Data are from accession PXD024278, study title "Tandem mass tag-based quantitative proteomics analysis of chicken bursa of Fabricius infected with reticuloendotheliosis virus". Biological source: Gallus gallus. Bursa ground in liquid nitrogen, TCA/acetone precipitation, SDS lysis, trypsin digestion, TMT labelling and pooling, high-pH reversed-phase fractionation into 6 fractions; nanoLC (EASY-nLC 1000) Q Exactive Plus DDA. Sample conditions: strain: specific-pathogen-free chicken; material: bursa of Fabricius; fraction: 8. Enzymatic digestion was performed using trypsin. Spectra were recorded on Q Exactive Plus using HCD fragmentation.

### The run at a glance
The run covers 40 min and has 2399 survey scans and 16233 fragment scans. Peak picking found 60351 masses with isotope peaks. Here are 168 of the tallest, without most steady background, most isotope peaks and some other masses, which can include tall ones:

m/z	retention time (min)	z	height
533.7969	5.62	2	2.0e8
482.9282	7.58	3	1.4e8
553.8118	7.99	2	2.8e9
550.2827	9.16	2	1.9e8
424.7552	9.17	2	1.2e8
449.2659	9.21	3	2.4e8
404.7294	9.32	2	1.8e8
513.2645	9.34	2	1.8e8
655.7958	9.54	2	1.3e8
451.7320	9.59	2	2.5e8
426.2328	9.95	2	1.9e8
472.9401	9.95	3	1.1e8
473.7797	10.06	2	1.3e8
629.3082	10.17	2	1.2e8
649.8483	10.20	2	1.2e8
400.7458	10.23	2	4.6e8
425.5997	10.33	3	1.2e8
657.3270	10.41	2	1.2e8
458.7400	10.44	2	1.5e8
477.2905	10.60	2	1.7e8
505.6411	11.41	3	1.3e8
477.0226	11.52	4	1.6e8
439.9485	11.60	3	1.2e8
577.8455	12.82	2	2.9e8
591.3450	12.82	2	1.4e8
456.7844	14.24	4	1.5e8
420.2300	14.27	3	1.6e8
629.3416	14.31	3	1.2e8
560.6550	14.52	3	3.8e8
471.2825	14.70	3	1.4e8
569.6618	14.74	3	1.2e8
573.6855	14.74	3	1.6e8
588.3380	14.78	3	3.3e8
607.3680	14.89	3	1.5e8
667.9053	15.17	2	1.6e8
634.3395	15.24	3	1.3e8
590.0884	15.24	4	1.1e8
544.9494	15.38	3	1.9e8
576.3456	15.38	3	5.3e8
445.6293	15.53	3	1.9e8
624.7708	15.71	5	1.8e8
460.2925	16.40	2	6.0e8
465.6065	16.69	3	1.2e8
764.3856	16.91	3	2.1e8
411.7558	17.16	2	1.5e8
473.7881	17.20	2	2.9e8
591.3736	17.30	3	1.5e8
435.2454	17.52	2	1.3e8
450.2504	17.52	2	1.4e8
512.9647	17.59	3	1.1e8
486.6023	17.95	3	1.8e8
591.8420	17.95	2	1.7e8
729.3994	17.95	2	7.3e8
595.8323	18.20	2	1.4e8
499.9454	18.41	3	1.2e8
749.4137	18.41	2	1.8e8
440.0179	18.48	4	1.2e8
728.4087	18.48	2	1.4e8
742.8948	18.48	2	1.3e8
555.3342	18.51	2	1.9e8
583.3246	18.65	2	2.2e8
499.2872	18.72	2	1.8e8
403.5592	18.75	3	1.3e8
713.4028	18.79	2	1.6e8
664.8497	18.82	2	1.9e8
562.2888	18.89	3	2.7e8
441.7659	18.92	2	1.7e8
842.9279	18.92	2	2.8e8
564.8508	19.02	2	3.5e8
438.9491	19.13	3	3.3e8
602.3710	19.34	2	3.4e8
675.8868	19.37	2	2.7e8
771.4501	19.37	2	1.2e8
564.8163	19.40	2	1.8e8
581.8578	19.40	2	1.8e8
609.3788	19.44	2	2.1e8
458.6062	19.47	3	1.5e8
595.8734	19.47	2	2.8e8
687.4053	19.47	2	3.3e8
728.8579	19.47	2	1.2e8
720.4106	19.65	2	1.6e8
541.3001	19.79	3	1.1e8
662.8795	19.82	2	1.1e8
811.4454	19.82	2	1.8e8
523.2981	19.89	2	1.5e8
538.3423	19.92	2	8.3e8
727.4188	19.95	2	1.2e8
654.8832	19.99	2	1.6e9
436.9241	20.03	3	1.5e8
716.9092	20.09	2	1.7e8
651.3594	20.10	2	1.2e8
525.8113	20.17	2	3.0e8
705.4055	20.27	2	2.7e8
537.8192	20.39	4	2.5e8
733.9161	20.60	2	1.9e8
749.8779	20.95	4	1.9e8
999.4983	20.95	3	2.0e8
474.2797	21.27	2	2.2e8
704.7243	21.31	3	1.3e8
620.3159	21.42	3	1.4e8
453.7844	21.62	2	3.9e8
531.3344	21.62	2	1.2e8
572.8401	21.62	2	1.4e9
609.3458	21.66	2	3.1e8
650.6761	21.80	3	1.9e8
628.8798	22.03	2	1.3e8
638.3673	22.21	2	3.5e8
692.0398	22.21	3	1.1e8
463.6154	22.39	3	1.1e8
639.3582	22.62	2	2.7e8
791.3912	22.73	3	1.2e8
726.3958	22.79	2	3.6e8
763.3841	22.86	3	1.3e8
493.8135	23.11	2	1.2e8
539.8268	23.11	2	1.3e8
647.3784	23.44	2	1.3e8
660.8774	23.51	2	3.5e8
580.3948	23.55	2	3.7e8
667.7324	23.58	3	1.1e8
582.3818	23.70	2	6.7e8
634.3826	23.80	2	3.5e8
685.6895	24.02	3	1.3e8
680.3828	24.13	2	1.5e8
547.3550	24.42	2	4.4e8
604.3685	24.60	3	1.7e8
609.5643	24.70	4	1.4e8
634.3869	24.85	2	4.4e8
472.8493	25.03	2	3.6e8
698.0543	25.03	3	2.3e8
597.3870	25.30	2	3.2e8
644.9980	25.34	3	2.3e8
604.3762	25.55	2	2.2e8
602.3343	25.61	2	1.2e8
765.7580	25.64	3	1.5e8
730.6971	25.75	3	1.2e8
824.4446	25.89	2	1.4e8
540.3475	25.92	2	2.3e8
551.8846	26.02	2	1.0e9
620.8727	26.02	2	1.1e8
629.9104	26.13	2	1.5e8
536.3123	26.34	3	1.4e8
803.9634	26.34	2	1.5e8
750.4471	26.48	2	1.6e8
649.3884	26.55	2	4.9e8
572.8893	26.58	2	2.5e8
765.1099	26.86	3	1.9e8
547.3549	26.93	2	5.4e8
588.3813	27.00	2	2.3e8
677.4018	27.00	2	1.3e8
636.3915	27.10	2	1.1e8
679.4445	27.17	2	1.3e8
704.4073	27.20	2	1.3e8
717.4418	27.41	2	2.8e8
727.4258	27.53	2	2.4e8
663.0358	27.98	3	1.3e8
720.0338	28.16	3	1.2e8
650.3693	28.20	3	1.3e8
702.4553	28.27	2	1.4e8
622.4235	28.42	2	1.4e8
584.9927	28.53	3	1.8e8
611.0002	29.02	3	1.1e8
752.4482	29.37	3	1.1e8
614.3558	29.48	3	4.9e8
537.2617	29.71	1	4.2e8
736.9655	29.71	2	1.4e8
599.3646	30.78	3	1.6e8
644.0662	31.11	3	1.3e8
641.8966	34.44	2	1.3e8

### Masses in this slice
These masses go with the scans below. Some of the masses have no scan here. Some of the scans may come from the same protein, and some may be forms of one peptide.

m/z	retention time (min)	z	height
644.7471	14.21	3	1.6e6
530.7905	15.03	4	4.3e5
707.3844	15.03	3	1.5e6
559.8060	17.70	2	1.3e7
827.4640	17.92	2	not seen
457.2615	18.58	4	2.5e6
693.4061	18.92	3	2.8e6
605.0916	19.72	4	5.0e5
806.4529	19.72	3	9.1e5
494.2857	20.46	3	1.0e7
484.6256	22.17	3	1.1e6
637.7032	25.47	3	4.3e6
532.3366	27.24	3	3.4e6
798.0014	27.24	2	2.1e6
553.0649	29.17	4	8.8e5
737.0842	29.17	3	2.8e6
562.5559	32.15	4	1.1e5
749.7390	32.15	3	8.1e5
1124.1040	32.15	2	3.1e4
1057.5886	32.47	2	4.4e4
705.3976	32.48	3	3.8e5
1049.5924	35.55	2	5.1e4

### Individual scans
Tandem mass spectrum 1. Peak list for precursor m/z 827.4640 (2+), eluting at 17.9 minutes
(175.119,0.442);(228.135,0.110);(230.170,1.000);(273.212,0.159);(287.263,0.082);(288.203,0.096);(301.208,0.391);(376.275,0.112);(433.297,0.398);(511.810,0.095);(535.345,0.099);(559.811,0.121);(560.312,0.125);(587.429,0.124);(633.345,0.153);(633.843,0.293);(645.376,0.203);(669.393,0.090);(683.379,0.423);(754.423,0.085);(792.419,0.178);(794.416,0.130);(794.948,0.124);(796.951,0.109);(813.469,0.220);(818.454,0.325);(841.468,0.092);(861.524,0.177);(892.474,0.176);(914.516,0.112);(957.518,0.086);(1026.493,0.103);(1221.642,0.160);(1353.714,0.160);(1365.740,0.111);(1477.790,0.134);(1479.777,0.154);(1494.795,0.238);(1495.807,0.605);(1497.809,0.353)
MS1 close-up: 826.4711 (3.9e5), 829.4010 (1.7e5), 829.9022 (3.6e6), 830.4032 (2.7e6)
Plausible peptides:
1) [+229.1629]-APEGLGSPAPDGK[+229.1629], probable
Protein: NHS like 3 (KIAA1522, A0A8V0Z2N9)
Fragment ions: 230.170 [intact tag] | 433.297 [y2+] | 301.208 [b1+] | 818.454 [prec-H2O++] | 813.469 [y6+] | 645.376 [y4+] | 1221.642 [b11+] | 1353.714 [y12+] | 273.212 [a1+] | 376.275 [y1+] | 228.135 [int. GLG] | 841.468 [b7+] | 957.518 [y8+] | 754.423 [b6+]

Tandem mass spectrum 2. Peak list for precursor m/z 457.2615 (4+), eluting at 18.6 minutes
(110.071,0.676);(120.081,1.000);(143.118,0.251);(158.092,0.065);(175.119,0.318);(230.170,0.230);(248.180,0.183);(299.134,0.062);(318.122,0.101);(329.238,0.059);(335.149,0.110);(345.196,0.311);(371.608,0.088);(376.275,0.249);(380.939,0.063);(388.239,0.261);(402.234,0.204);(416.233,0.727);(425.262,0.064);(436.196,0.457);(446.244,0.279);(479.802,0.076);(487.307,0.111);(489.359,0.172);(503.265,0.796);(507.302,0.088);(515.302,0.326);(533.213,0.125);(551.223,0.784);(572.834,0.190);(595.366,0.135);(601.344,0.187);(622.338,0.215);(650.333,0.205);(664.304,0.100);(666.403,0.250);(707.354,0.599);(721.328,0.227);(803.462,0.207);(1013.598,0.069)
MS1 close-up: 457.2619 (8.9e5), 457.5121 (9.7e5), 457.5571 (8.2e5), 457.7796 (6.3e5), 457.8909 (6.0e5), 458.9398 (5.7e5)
Plausible peptides:
1) [+229.1629]-DAVPSNPLHAAVHLR, confident
Protein: NHS like 3 (KIAA1522, A0A8V0Z2N9)
Fragment ions: 416.233 [b2+] | 110.071 [immonium H] | 515.302 [b3+] | 175.119 [y1+] | 345.196 [b1+] | 388.239 [a2+] | 666.403 [y6+] | 230.170 [intact tag] | 803.462 [y7+] | 402.234 [y7++] | 595.366 [y5+] | 487.307 [a3+] | 507.302 [y9++] | 1013.598 [y9+] | 158.092 [y1-NH3+] | 425.262 [y3+] | 299.134 [int. PSN]

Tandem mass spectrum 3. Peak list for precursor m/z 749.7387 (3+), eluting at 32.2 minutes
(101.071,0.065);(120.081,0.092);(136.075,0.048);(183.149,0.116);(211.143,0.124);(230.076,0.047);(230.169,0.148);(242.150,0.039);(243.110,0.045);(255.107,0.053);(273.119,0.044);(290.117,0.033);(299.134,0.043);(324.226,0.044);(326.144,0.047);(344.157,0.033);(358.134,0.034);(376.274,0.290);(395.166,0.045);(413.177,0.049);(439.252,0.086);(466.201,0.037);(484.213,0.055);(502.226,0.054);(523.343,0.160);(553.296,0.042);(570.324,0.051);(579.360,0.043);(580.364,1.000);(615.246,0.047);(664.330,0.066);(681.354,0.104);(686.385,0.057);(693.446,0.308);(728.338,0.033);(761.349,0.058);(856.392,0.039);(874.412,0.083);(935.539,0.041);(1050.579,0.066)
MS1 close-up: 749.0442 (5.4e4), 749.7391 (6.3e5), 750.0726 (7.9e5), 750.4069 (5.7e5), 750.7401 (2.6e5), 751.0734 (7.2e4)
Plausible peptides:
1) AGGSASAMLQPLLDNQIGFK[+229.1629], confident
Protein: Proteasome subunit beta (PSMB1, A0A8V0XWA8)
Fragment ions: 580.364 [y3+] | 693.446 [y4+] | 376.274 [y1+] | 523.343 [y2+] | 230.169 [intact tag] | 211.143 [int. PL] | 183.149 [int. PL-CO] | 681.354 [int. PLLDNQ] | 120.081 [immonium F] | 439.252 [int. PLLD] | 874.412 [b10+] | 1050.579 [y7+] | 101.071 [a2+] | 484.213 [b7-H2O+] | 502.226 [b7+] | 255.107 [b4-H2O+] | 413.177 [b6-H2O+] | 615.246 [b8-H2O+] | 230.076 [int. DN] | 326.144 [b5-H2O+] | 243.110 [int. NQ] | 273.119 [b4+] | 324.226 [int. PLL] | 553.296 [int. PLLDN] | 935.539 [y6+] | 242.150 [int. LQ] | 856.392 [b10-H2O+] | 358.134 [int. DNQ] | 290.117 [int. SAM] | 728.338 [b9-H2O+] | 344.157 [b5+]

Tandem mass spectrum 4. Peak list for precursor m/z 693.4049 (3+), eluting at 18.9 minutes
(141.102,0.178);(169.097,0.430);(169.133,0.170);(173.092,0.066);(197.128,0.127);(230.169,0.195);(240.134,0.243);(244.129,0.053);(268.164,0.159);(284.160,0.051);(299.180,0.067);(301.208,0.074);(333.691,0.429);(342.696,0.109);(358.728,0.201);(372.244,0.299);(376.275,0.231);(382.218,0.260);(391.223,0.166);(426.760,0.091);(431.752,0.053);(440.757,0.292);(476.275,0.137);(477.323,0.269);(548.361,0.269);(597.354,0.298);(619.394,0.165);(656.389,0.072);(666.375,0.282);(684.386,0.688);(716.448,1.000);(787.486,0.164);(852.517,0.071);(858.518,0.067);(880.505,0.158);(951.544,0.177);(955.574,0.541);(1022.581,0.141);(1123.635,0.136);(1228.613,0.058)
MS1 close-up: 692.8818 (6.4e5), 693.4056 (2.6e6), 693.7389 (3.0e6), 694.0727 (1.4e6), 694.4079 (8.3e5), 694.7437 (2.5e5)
Plausible peptides:
1) [+229.1629]-AAPQSPVAATPAAPAATK[+229.1629], confident
Protein: Nascent polypeptide-associated complex alpha subunit (NACA, A0A8V0ZWP4)
Fragment ions: 716.448 [y5+] | 684.386 [b5+] | 955.574 [y8+] | 169.097 [int. AP] | 372.244 [b2+] | 597.354 [b4+] | 666.375 [b5-H2O+] | 548.361 [y3+] | 477.323 [y2+] | 240.134 [int. PAA] | 376.275 [y1+] | 358.728 [y5++] | 230.169 [intact tag] | 141.102 [int. AP-CO] | 951.544 [b8+] | 169.133 [int. PV-CO] | 619.394 [y4+] | 787.486 [y6+] | 268.164 [int. PVA] | 880.505 [b7+] | 1022.581 [b9+] | 1123.635 [b10+] | 197.128 [int. PV] | 301.208 [b1+] | 656.389 [a5+] | 852.517 [a7+] | 858.518 [y7+] | 173.092 [int. AT] | 244.129 [int. AAT] | 284.160 [int. SPV]

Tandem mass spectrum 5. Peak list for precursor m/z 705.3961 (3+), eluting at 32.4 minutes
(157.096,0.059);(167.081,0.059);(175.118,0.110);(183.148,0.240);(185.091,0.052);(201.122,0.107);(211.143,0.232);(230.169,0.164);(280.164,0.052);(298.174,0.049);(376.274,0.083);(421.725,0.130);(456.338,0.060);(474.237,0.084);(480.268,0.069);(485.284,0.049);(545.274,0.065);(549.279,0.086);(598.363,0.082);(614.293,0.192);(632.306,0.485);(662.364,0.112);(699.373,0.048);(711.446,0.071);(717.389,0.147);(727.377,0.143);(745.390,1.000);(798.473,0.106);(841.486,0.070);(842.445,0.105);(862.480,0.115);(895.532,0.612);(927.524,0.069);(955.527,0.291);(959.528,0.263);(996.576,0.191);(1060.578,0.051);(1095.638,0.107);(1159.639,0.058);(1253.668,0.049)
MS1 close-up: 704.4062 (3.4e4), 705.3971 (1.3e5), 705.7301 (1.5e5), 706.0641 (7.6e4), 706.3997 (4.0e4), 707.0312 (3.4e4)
Plausible peptides:
1) [+229.1629]-EDASLPIVTPSLLQM[+15.9949]VR, confident
Protein: NHS like 3 (KIAA1522, A0A8V0Z2N9)
Fragment ions: 745.390 [b5+] | 895.532 [y8-CH4SO+] | 632.306 [b4+] | 955.527 [b7+] | 959.528 [y8+] | 183.148 [int. LP-CO] | 211.143 [int. LP] | 614.293 [b4-H2O+] | 996.576 [y9-CH4SO+] | 230.169 [intact tag] | 727.377 [b5-H2O+] | 862.480 [y7+] | 662.364 [y5+] | 175.118 [y1+] | 201.122 [int. SL] | 842.445 [b6+] | 549.279 [y4+] | 474.237 [b2+] | 598.363 [y5-CH4SO+] | 711.446 [y6-CH4SO+] | 480.268 [y8++] | 545.274 [b3+] | 157.096 [int. PS-CO] | 167.081 [int. PS-H2O] | 1159.639 [y10+] | 185.091 [int. PS] | 280.164 [int. SLP-H2O] | 1060.578 [y9+] | 298.174 [int. SLP] | 485.284 [y4-CH4SO+]

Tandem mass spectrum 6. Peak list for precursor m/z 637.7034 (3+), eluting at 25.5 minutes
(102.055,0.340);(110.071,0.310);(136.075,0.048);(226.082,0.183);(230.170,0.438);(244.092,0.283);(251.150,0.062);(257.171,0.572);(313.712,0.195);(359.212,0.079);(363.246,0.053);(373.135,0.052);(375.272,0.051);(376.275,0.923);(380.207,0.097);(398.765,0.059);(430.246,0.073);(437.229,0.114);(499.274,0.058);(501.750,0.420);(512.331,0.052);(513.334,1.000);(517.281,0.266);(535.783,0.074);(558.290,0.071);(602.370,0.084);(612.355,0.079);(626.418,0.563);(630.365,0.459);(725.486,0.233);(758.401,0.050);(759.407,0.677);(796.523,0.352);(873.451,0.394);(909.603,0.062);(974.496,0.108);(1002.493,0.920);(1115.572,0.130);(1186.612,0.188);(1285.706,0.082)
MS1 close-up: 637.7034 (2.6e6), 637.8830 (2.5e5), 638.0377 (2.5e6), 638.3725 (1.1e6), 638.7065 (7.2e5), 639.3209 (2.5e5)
Plausible peptides:
1) [+229.1629]-EASIENEIAVLHK[+229.1629], confident
Protein: Calcium/calmodulin dependent protein kinase I (CAMK1, A0A8V0ZKG5)
Fragment ions: 513.334 [y2+] | 376.275 [y1+] | 1002.493 [b7+] | 759.407 [b5+] | 257.171 [y2++] | 626.418 [y3+] | 630.365 [b4+] | 230.170 [intact tag] | 873.451 [b6+] | 796.523 [y5+] | 102.055 [immonium E] | 110.071 [immonium H] | 244.092 [int. EN] | 517.281 [b3+] | 725.486 [y4+] | 313.712 [y3++] | 1186.612 [b9+] | 226.082 [int. EN-H2O] | 1115.572 [b8+] | 974.496 [a7+] | 602.370 [a4+] | 612.355 [b4-H2O+] | 359.212 [b1+] | 430.246 [b2+] | 909.603 [y6+] | 251.150 [int. LH] | 398.765 [y5++] | 499.274 [b3-H2O+] | 363.246 [y4++] | 373.135 [int. ENE]

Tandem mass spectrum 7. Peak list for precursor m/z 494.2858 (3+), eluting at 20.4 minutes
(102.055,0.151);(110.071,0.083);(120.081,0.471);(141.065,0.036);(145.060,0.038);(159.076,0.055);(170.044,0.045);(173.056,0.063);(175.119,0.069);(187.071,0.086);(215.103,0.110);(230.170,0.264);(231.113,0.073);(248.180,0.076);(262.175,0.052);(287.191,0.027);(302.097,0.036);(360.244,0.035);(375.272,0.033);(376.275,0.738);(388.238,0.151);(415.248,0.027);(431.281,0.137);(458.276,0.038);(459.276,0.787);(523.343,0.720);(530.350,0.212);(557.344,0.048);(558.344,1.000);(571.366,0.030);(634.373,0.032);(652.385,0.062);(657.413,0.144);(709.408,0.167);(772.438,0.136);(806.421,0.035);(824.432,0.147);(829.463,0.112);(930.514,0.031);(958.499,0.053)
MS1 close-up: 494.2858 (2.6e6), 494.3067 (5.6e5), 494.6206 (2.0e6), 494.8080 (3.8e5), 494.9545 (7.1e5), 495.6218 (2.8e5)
Plausible peptides: unidentified

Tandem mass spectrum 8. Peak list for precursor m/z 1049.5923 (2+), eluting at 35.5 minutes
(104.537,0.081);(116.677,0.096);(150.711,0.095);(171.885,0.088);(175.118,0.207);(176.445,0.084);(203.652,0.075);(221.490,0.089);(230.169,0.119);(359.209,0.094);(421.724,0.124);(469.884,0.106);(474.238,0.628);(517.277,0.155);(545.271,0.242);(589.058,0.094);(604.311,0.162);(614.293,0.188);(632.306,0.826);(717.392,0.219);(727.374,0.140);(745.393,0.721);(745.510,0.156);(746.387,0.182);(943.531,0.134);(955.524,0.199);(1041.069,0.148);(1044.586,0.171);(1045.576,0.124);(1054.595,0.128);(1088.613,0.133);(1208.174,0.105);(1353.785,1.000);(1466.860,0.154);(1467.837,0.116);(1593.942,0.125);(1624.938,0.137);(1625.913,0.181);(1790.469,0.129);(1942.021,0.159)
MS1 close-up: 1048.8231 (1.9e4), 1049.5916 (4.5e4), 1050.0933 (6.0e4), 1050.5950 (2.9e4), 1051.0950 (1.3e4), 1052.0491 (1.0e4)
Against scan 5, the neutral mass is about 16.00 Da lighter. The peaks in common include scan 5's b2+, b3+, b4+, b5+, b7+ and y1+. Moved by the same mass: that scan's y8+ to 943.531, y9+ to 1044.586.
Plausible peptides:
1) [+229.1629]-EDASLPIVTPSLLQMVR, confident
Protein: NHS like 3 (KIAA1522, A0A8V0Z2N9)
Fragment ions: 1353.785 [y12+] | 632.306 [b4+] | 745.393 [b5+] | 474.238 [b2+] | 545.271 [b3+] | 717.392 [a5+] | 175.118 [y1+] | 955.524 [b7+] | 614.293 [b4-H2O+] | 1044.586 [y9+] | 604.311 [a4+] | 517.277 [a3+] | 1466.860 [y13+] | 1041.069 [prec-NH3++] | 727.374 [b5-H2O+] | 1624.938 [y15+] | 943.531 [y8+] | 1054.595 [b8+] | 230.169 [intact tag] | 359.209 [b1+]

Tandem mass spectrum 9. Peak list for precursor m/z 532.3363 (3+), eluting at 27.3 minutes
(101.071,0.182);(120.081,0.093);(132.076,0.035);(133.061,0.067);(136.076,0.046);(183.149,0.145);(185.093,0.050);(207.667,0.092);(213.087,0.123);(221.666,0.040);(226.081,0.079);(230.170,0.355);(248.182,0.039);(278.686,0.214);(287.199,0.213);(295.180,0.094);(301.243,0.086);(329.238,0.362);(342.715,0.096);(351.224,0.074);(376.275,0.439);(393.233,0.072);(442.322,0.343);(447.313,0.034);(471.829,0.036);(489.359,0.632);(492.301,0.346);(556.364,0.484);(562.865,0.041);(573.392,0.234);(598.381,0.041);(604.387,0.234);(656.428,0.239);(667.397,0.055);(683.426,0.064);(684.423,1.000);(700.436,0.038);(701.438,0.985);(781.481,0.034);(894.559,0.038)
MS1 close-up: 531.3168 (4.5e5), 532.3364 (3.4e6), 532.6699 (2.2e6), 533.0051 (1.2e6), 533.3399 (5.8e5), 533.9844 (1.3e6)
Plausible peptides:
1) [+229.1629]-VINQPLPDLK[+229.1629], confident
Protein: Microtubule-associated protein (MAP2, A0A8V0YHA8)
Fragment ions: 684.423 [b4+] | 701.438 [y4+] | 489.359 [y2+] | 556.364 [b3+] | 376.275 [y1+] | 329.238 [b1+] | 230.170 [intact tag] | 442.322 [b2+] | 656.428 [a4+] | 604.387 [y3+] | 101.071 [immonium Q] | 213.087 [int. PD] | 301.243 [a1+] | 351.224 [y4++] | 683.426 [y4-H2O+] | 667.397 [b4-NH3+] | 185.093 [int. PD-CO] | 894.559 [b6+] | 781.481 [b5+]

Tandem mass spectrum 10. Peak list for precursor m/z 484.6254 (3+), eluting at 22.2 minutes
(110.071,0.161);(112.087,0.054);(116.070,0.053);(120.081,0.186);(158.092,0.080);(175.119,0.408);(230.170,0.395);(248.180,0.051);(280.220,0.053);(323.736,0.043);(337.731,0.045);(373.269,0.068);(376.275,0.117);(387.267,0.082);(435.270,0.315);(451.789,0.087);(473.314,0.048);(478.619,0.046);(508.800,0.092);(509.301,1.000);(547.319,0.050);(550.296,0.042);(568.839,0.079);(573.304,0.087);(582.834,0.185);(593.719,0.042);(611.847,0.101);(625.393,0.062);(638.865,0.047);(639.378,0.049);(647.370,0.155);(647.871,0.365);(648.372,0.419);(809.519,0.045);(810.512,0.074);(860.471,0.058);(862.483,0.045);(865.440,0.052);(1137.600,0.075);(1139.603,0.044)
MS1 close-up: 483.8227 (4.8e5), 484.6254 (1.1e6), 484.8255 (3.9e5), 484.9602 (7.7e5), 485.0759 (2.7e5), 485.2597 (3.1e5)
Plausible peptides:
1) [+229.1629]-K[+229.1629]SVEDFLR, confident
Protein: Non-SMC condensin II complex subunit G2 (NCAPG2, A0A8V0ZVW2)
Fragment ions: 509.301 [b5++] | 175.119 [y1+] | 230.170 [intact tag] | 435.270 [y3+] | 120.081 [immonium F] | 582.834 [b6++] | 451.789 [b4++] | 387.267 [b3++] | 158.092 [y1-NH3+] | 112.087 [immonium R-NH3] | 865.440 [y7+] | 639.378 [b7++] | 478.619 [prec-H2O+++] | 337.731 [b2++] | 550.296 [y4+]

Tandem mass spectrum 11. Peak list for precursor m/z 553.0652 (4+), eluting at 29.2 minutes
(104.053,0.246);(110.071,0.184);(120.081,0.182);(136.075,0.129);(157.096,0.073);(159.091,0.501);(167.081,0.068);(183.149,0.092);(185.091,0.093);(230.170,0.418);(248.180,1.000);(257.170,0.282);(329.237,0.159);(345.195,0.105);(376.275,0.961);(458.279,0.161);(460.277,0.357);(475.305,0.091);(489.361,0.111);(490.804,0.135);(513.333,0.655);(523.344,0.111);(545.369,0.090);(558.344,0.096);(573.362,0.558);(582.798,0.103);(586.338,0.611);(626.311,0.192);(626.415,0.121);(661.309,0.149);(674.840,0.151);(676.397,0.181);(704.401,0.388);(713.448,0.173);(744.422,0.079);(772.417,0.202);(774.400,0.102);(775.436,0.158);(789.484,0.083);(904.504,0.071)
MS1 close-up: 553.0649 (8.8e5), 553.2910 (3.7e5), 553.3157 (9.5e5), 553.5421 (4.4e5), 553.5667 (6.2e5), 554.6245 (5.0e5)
Plausible peptides:
1) [+229.1629]-DLQWLNTEGPISLHK[+229.1629], confident
Protein: NHL repeat-containing protein 2 (NHLRC2, Q5ZI67)
Fragment ions: 376.275 [y1+] | 513.333 [y2+] | 586.338 [b3+] | 159.091 [immonium W] | 230.170 [intact tag] | 257.170 [y2++] | 772.417 [b4+] | 110.071 [immonium H] | 713.448 [y4+] | 458.279 [b2+] | 490.804 [y7++] | 626.415 [y3+] | 345.195 [b1+] | 558.344 [a3+] | 744.422 [a4+]

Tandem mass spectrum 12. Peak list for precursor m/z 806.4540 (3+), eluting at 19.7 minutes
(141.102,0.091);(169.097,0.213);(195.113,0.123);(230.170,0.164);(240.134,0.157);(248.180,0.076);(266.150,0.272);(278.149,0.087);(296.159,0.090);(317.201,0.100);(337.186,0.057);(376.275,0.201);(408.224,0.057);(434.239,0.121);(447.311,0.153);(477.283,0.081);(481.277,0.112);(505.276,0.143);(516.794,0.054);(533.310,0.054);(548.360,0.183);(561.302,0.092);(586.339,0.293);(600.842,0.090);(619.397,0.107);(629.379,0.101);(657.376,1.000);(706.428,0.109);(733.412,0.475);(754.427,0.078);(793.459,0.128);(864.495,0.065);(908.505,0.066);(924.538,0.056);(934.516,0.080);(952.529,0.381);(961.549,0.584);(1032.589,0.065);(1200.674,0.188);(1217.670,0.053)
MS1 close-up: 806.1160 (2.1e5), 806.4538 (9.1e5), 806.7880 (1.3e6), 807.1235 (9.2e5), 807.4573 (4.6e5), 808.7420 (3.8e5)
Plausible peptides:
1) [+229.1629]-SPTAAPPTPPAPAAPASSATAK[+229.1629], confident
Protein: Nascent polypeptide-associated complex alpha subunit (NACA, A0A8V0ZWP4)
Fragment ions: 657.376 [b5+] | 961.549 [y8+] | 733.412 [y14++] | 952.529 [b8+] | 586.339 [b4+] | 266.150 [int. APP] | 169.097 [int. AP] | 376.275 [y1+] | 1200.674 [y11+] | 548.360 [y3+] | 230.170 [intact tag] | 240.134 [int. AAP] | 447.311 [y2+] | 505.276 [int. PPAPAA] | 793.459 [y6+] | 195.113 [int. PP] | 434.239 [int. PPAPA] | 481.277 [y8++] | 706.428 [y5+] | 619.397 [y4+] | 629.379 [a5+] | 317.201 [b1+] | 561.302 [int. PPTPPA] | 141.102 [int. AP-CO] | 600.842 [y11++] | 296.159 [int. PPT] | 278.149 [int. PPT-H2O] | 934.516 [b8-H2O+] | 754.427 [b6+] | 1032.589 [y9+] | 864.495 [y7+] | 408.224 [int. PAPAA] | 337.186 [int. AAPP] | 924.538 [a8+] | 516.794 [y9++] | 1217.670 [b11+]

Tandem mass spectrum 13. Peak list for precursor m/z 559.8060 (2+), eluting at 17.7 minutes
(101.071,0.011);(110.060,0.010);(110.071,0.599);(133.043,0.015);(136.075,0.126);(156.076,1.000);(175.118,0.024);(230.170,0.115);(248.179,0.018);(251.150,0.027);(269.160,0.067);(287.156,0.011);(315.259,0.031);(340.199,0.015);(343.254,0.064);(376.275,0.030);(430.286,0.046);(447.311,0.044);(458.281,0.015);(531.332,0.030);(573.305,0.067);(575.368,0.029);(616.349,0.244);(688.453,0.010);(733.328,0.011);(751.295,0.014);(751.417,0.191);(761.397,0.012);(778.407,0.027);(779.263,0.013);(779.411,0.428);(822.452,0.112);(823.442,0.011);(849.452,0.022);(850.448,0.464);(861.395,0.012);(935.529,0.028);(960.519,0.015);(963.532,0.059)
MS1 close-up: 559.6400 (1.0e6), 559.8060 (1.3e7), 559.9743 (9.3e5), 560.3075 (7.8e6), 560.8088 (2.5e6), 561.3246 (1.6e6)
Plausible peptides:
1) [+229.1629]-LSEGYAIH, confident
Protein: Proteasome subunit beta (PSMB1, A0A8V0XWA8)
Fragment ions: 156.076 [y1+] | 110.071 [immonium H] | 850.448 [b6+] | 779.411 [b5+] | 616.349 [b4+] | 751.417 [a5+] | 136.075 [immonium Y] | 230.170 [intact tag] | 822.452 [a6+] | 269.160 [y2+] | 343.254 [b1+] | 963.532 [b7+] | 430.286 [b2+] | 315.259 [a1+] | 531.332 [a3+] | 251.150 [y2-H2O+] | 340.199 [y3+] | 761.397 [b5-H2O+]

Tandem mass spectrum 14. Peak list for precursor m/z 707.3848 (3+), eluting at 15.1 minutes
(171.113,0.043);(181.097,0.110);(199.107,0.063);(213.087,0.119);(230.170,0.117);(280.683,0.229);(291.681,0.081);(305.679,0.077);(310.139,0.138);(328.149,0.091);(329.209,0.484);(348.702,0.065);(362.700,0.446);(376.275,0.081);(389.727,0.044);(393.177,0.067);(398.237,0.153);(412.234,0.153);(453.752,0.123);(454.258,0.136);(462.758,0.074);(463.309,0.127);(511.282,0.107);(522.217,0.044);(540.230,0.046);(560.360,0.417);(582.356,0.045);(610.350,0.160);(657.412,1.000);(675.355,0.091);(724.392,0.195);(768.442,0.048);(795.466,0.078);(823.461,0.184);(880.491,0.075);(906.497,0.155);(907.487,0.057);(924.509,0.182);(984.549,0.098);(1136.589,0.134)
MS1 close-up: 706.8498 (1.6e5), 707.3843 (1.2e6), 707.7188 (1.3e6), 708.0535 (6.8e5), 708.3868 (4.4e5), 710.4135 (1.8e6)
Plausible peptides:
1) [+229.1629]-SHGVNVTPDPTEPPSK[+229.1629], confident
Protein: Nicotinamide riboside kinase 2 (NMRK2, A0A8V1A5Q1)
Fragment ions: 657.412 [y4+] | 329.209 [y4++] | 362.700 [b5++] | 560.360 [y3+] | 280.683 [y3++] | 724.392 [b5+] | 823.461 [b6+] | 924.509 [b7+] | 610.350 [b4+] | 906.497 [b7-H2O+] | 412.234 [b6++] | 310.139 [int. PDP] | 454.258 [b2+] | 1136.589 [b9+] | 463.309 [y2+] | 453.752 [b7-H2O++] | 213.087 [int. PD] | 230.170 [intact tag] | 181.097 [int. TP-H2O] | 511.282 [b3+] | 984.549 [y7+] | 328.149 [int. PTE] | 376.275 [y1+] | 795.466 [a6+] | 305.679 [b4++] | 462.758 [b7++] | 199.107 [int. TP] | 907.487 [b7-NH3+] | 768.442 [y5-H2O+] | 540.230 [int. PDPTE] | 582.356 [a4+] | 171.113 [int. TP-CO]

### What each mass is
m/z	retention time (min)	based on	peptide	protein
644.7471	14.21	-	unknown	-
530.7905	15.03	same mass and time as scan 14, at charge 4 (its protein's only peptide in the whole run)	[+229.1629]-SHGVNVTPDPTEPPSK[+229.1629]	NMRK2 (rests on one peptide)
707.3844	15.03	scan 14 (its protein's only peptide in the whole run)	[+229.1629]-SHGVNVTPDPTEPPSK[+229.1629]	NMRK2 (rests on one peptide)
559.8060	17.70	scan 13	[+229.1629]-LSEGYAIH	PSMB1
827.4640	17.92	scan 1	[+229.1629]-APEGLGSPAPDGK[+229.1629]	NHS like 3 (A0A8V0Z2N9)
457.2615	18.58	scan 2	[+229.1629]-DAVPSNPLHAAVHLR	NHS like 3 (A0A8V0Z2N9)
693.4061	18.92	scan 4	[+229.1629]-AAPQSPVAATPAAPAATK[+229.1629]	NACA
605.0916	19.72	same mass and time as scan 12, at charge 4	[+229.1629]-SPTAAPPTPPAPAAPASSATAK[+229.1629]	NACA
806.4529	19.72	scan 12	[+229.1629]-SPTAAPPTPPAPAAPASSATAK[+229.1629]	NACA
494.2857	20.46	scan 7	unknown	-
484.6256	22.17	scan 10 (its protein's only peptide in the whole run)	[+229.1629]-K[+229.1629]SVEDFLR	NCAPG2 (rests on one peptide)
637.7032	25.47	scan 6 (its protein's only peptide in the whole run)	[+229.1629]-EASIENEIAVLHK[+229.1629]	CAMK1 (rests on one peptide)
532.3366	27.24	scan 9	[+229.1629]-VINQPLPDLK[+229.1629]	MAP2
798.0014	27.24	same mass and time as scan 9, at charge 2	[+229.1629]-VINQPLPDLK[+229.1629]	MAP2
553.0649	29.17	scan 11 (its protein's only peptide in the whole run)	[+229.1629]-DLQWLNTEGPISLHK[+229.1629]	NHLRC2 (rests on one peptide)
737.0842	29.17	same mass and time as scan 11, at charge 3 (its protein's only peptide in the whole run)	[+229.1629]-DLQWLNTEGPISLHK[+229.1629]	NHLRC2 (rests on one peptide)
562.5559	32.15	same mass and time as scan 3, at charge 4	AGGSASAMLQPLLDNQIGFK[+229.1629]	PSMB1
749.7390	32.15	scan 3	AGGSASAMLQPLLDNQIGFK[+229.1629]	PSMB1
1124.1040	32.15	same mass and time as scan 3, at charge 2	AGGSASAMLQPLLDNQIGFK[+229.1629]	PSMB1
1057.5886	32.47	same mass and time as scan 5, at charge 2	[+229.1629]-EDASLPIVTPSLLQM[+15.9949]VR	NHS like 3 (A0A8V0Z2N9)
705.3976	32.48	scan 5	[+229.1629]-EDASLPIVTPSLLQM[+15.9949]VR	NHS like 3 (A0A8V0Z2N9)
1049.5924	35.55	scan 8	[+229.1629]-EDASLPIVTPSLLQMVR	NHS like 3 (A0A8V0Z2N9)

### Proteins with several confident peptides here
- Scans 1, 2, 5 and 8: 3 peptides of NHS like 3 (KIAA1522, A0A8V0Z2N9). These scans cover residues 955-971, 1007-1021 and 1153-1165 of its 1205 residues.
- Scans 3 and 13: 2 peptides of Proteasome subunit beta (PSMB1, A0A8V0XWA8). These scans cover residues 56-63 and 164-183 of its 240 residues.
- Scans 4 and 12: 2 peptides of Nascent polypeptide-associated complex alpha subunit (NACA, A0A8V0ZWP4). These scans cover residues 518-535 and 1040-1061 of its 1534 residues.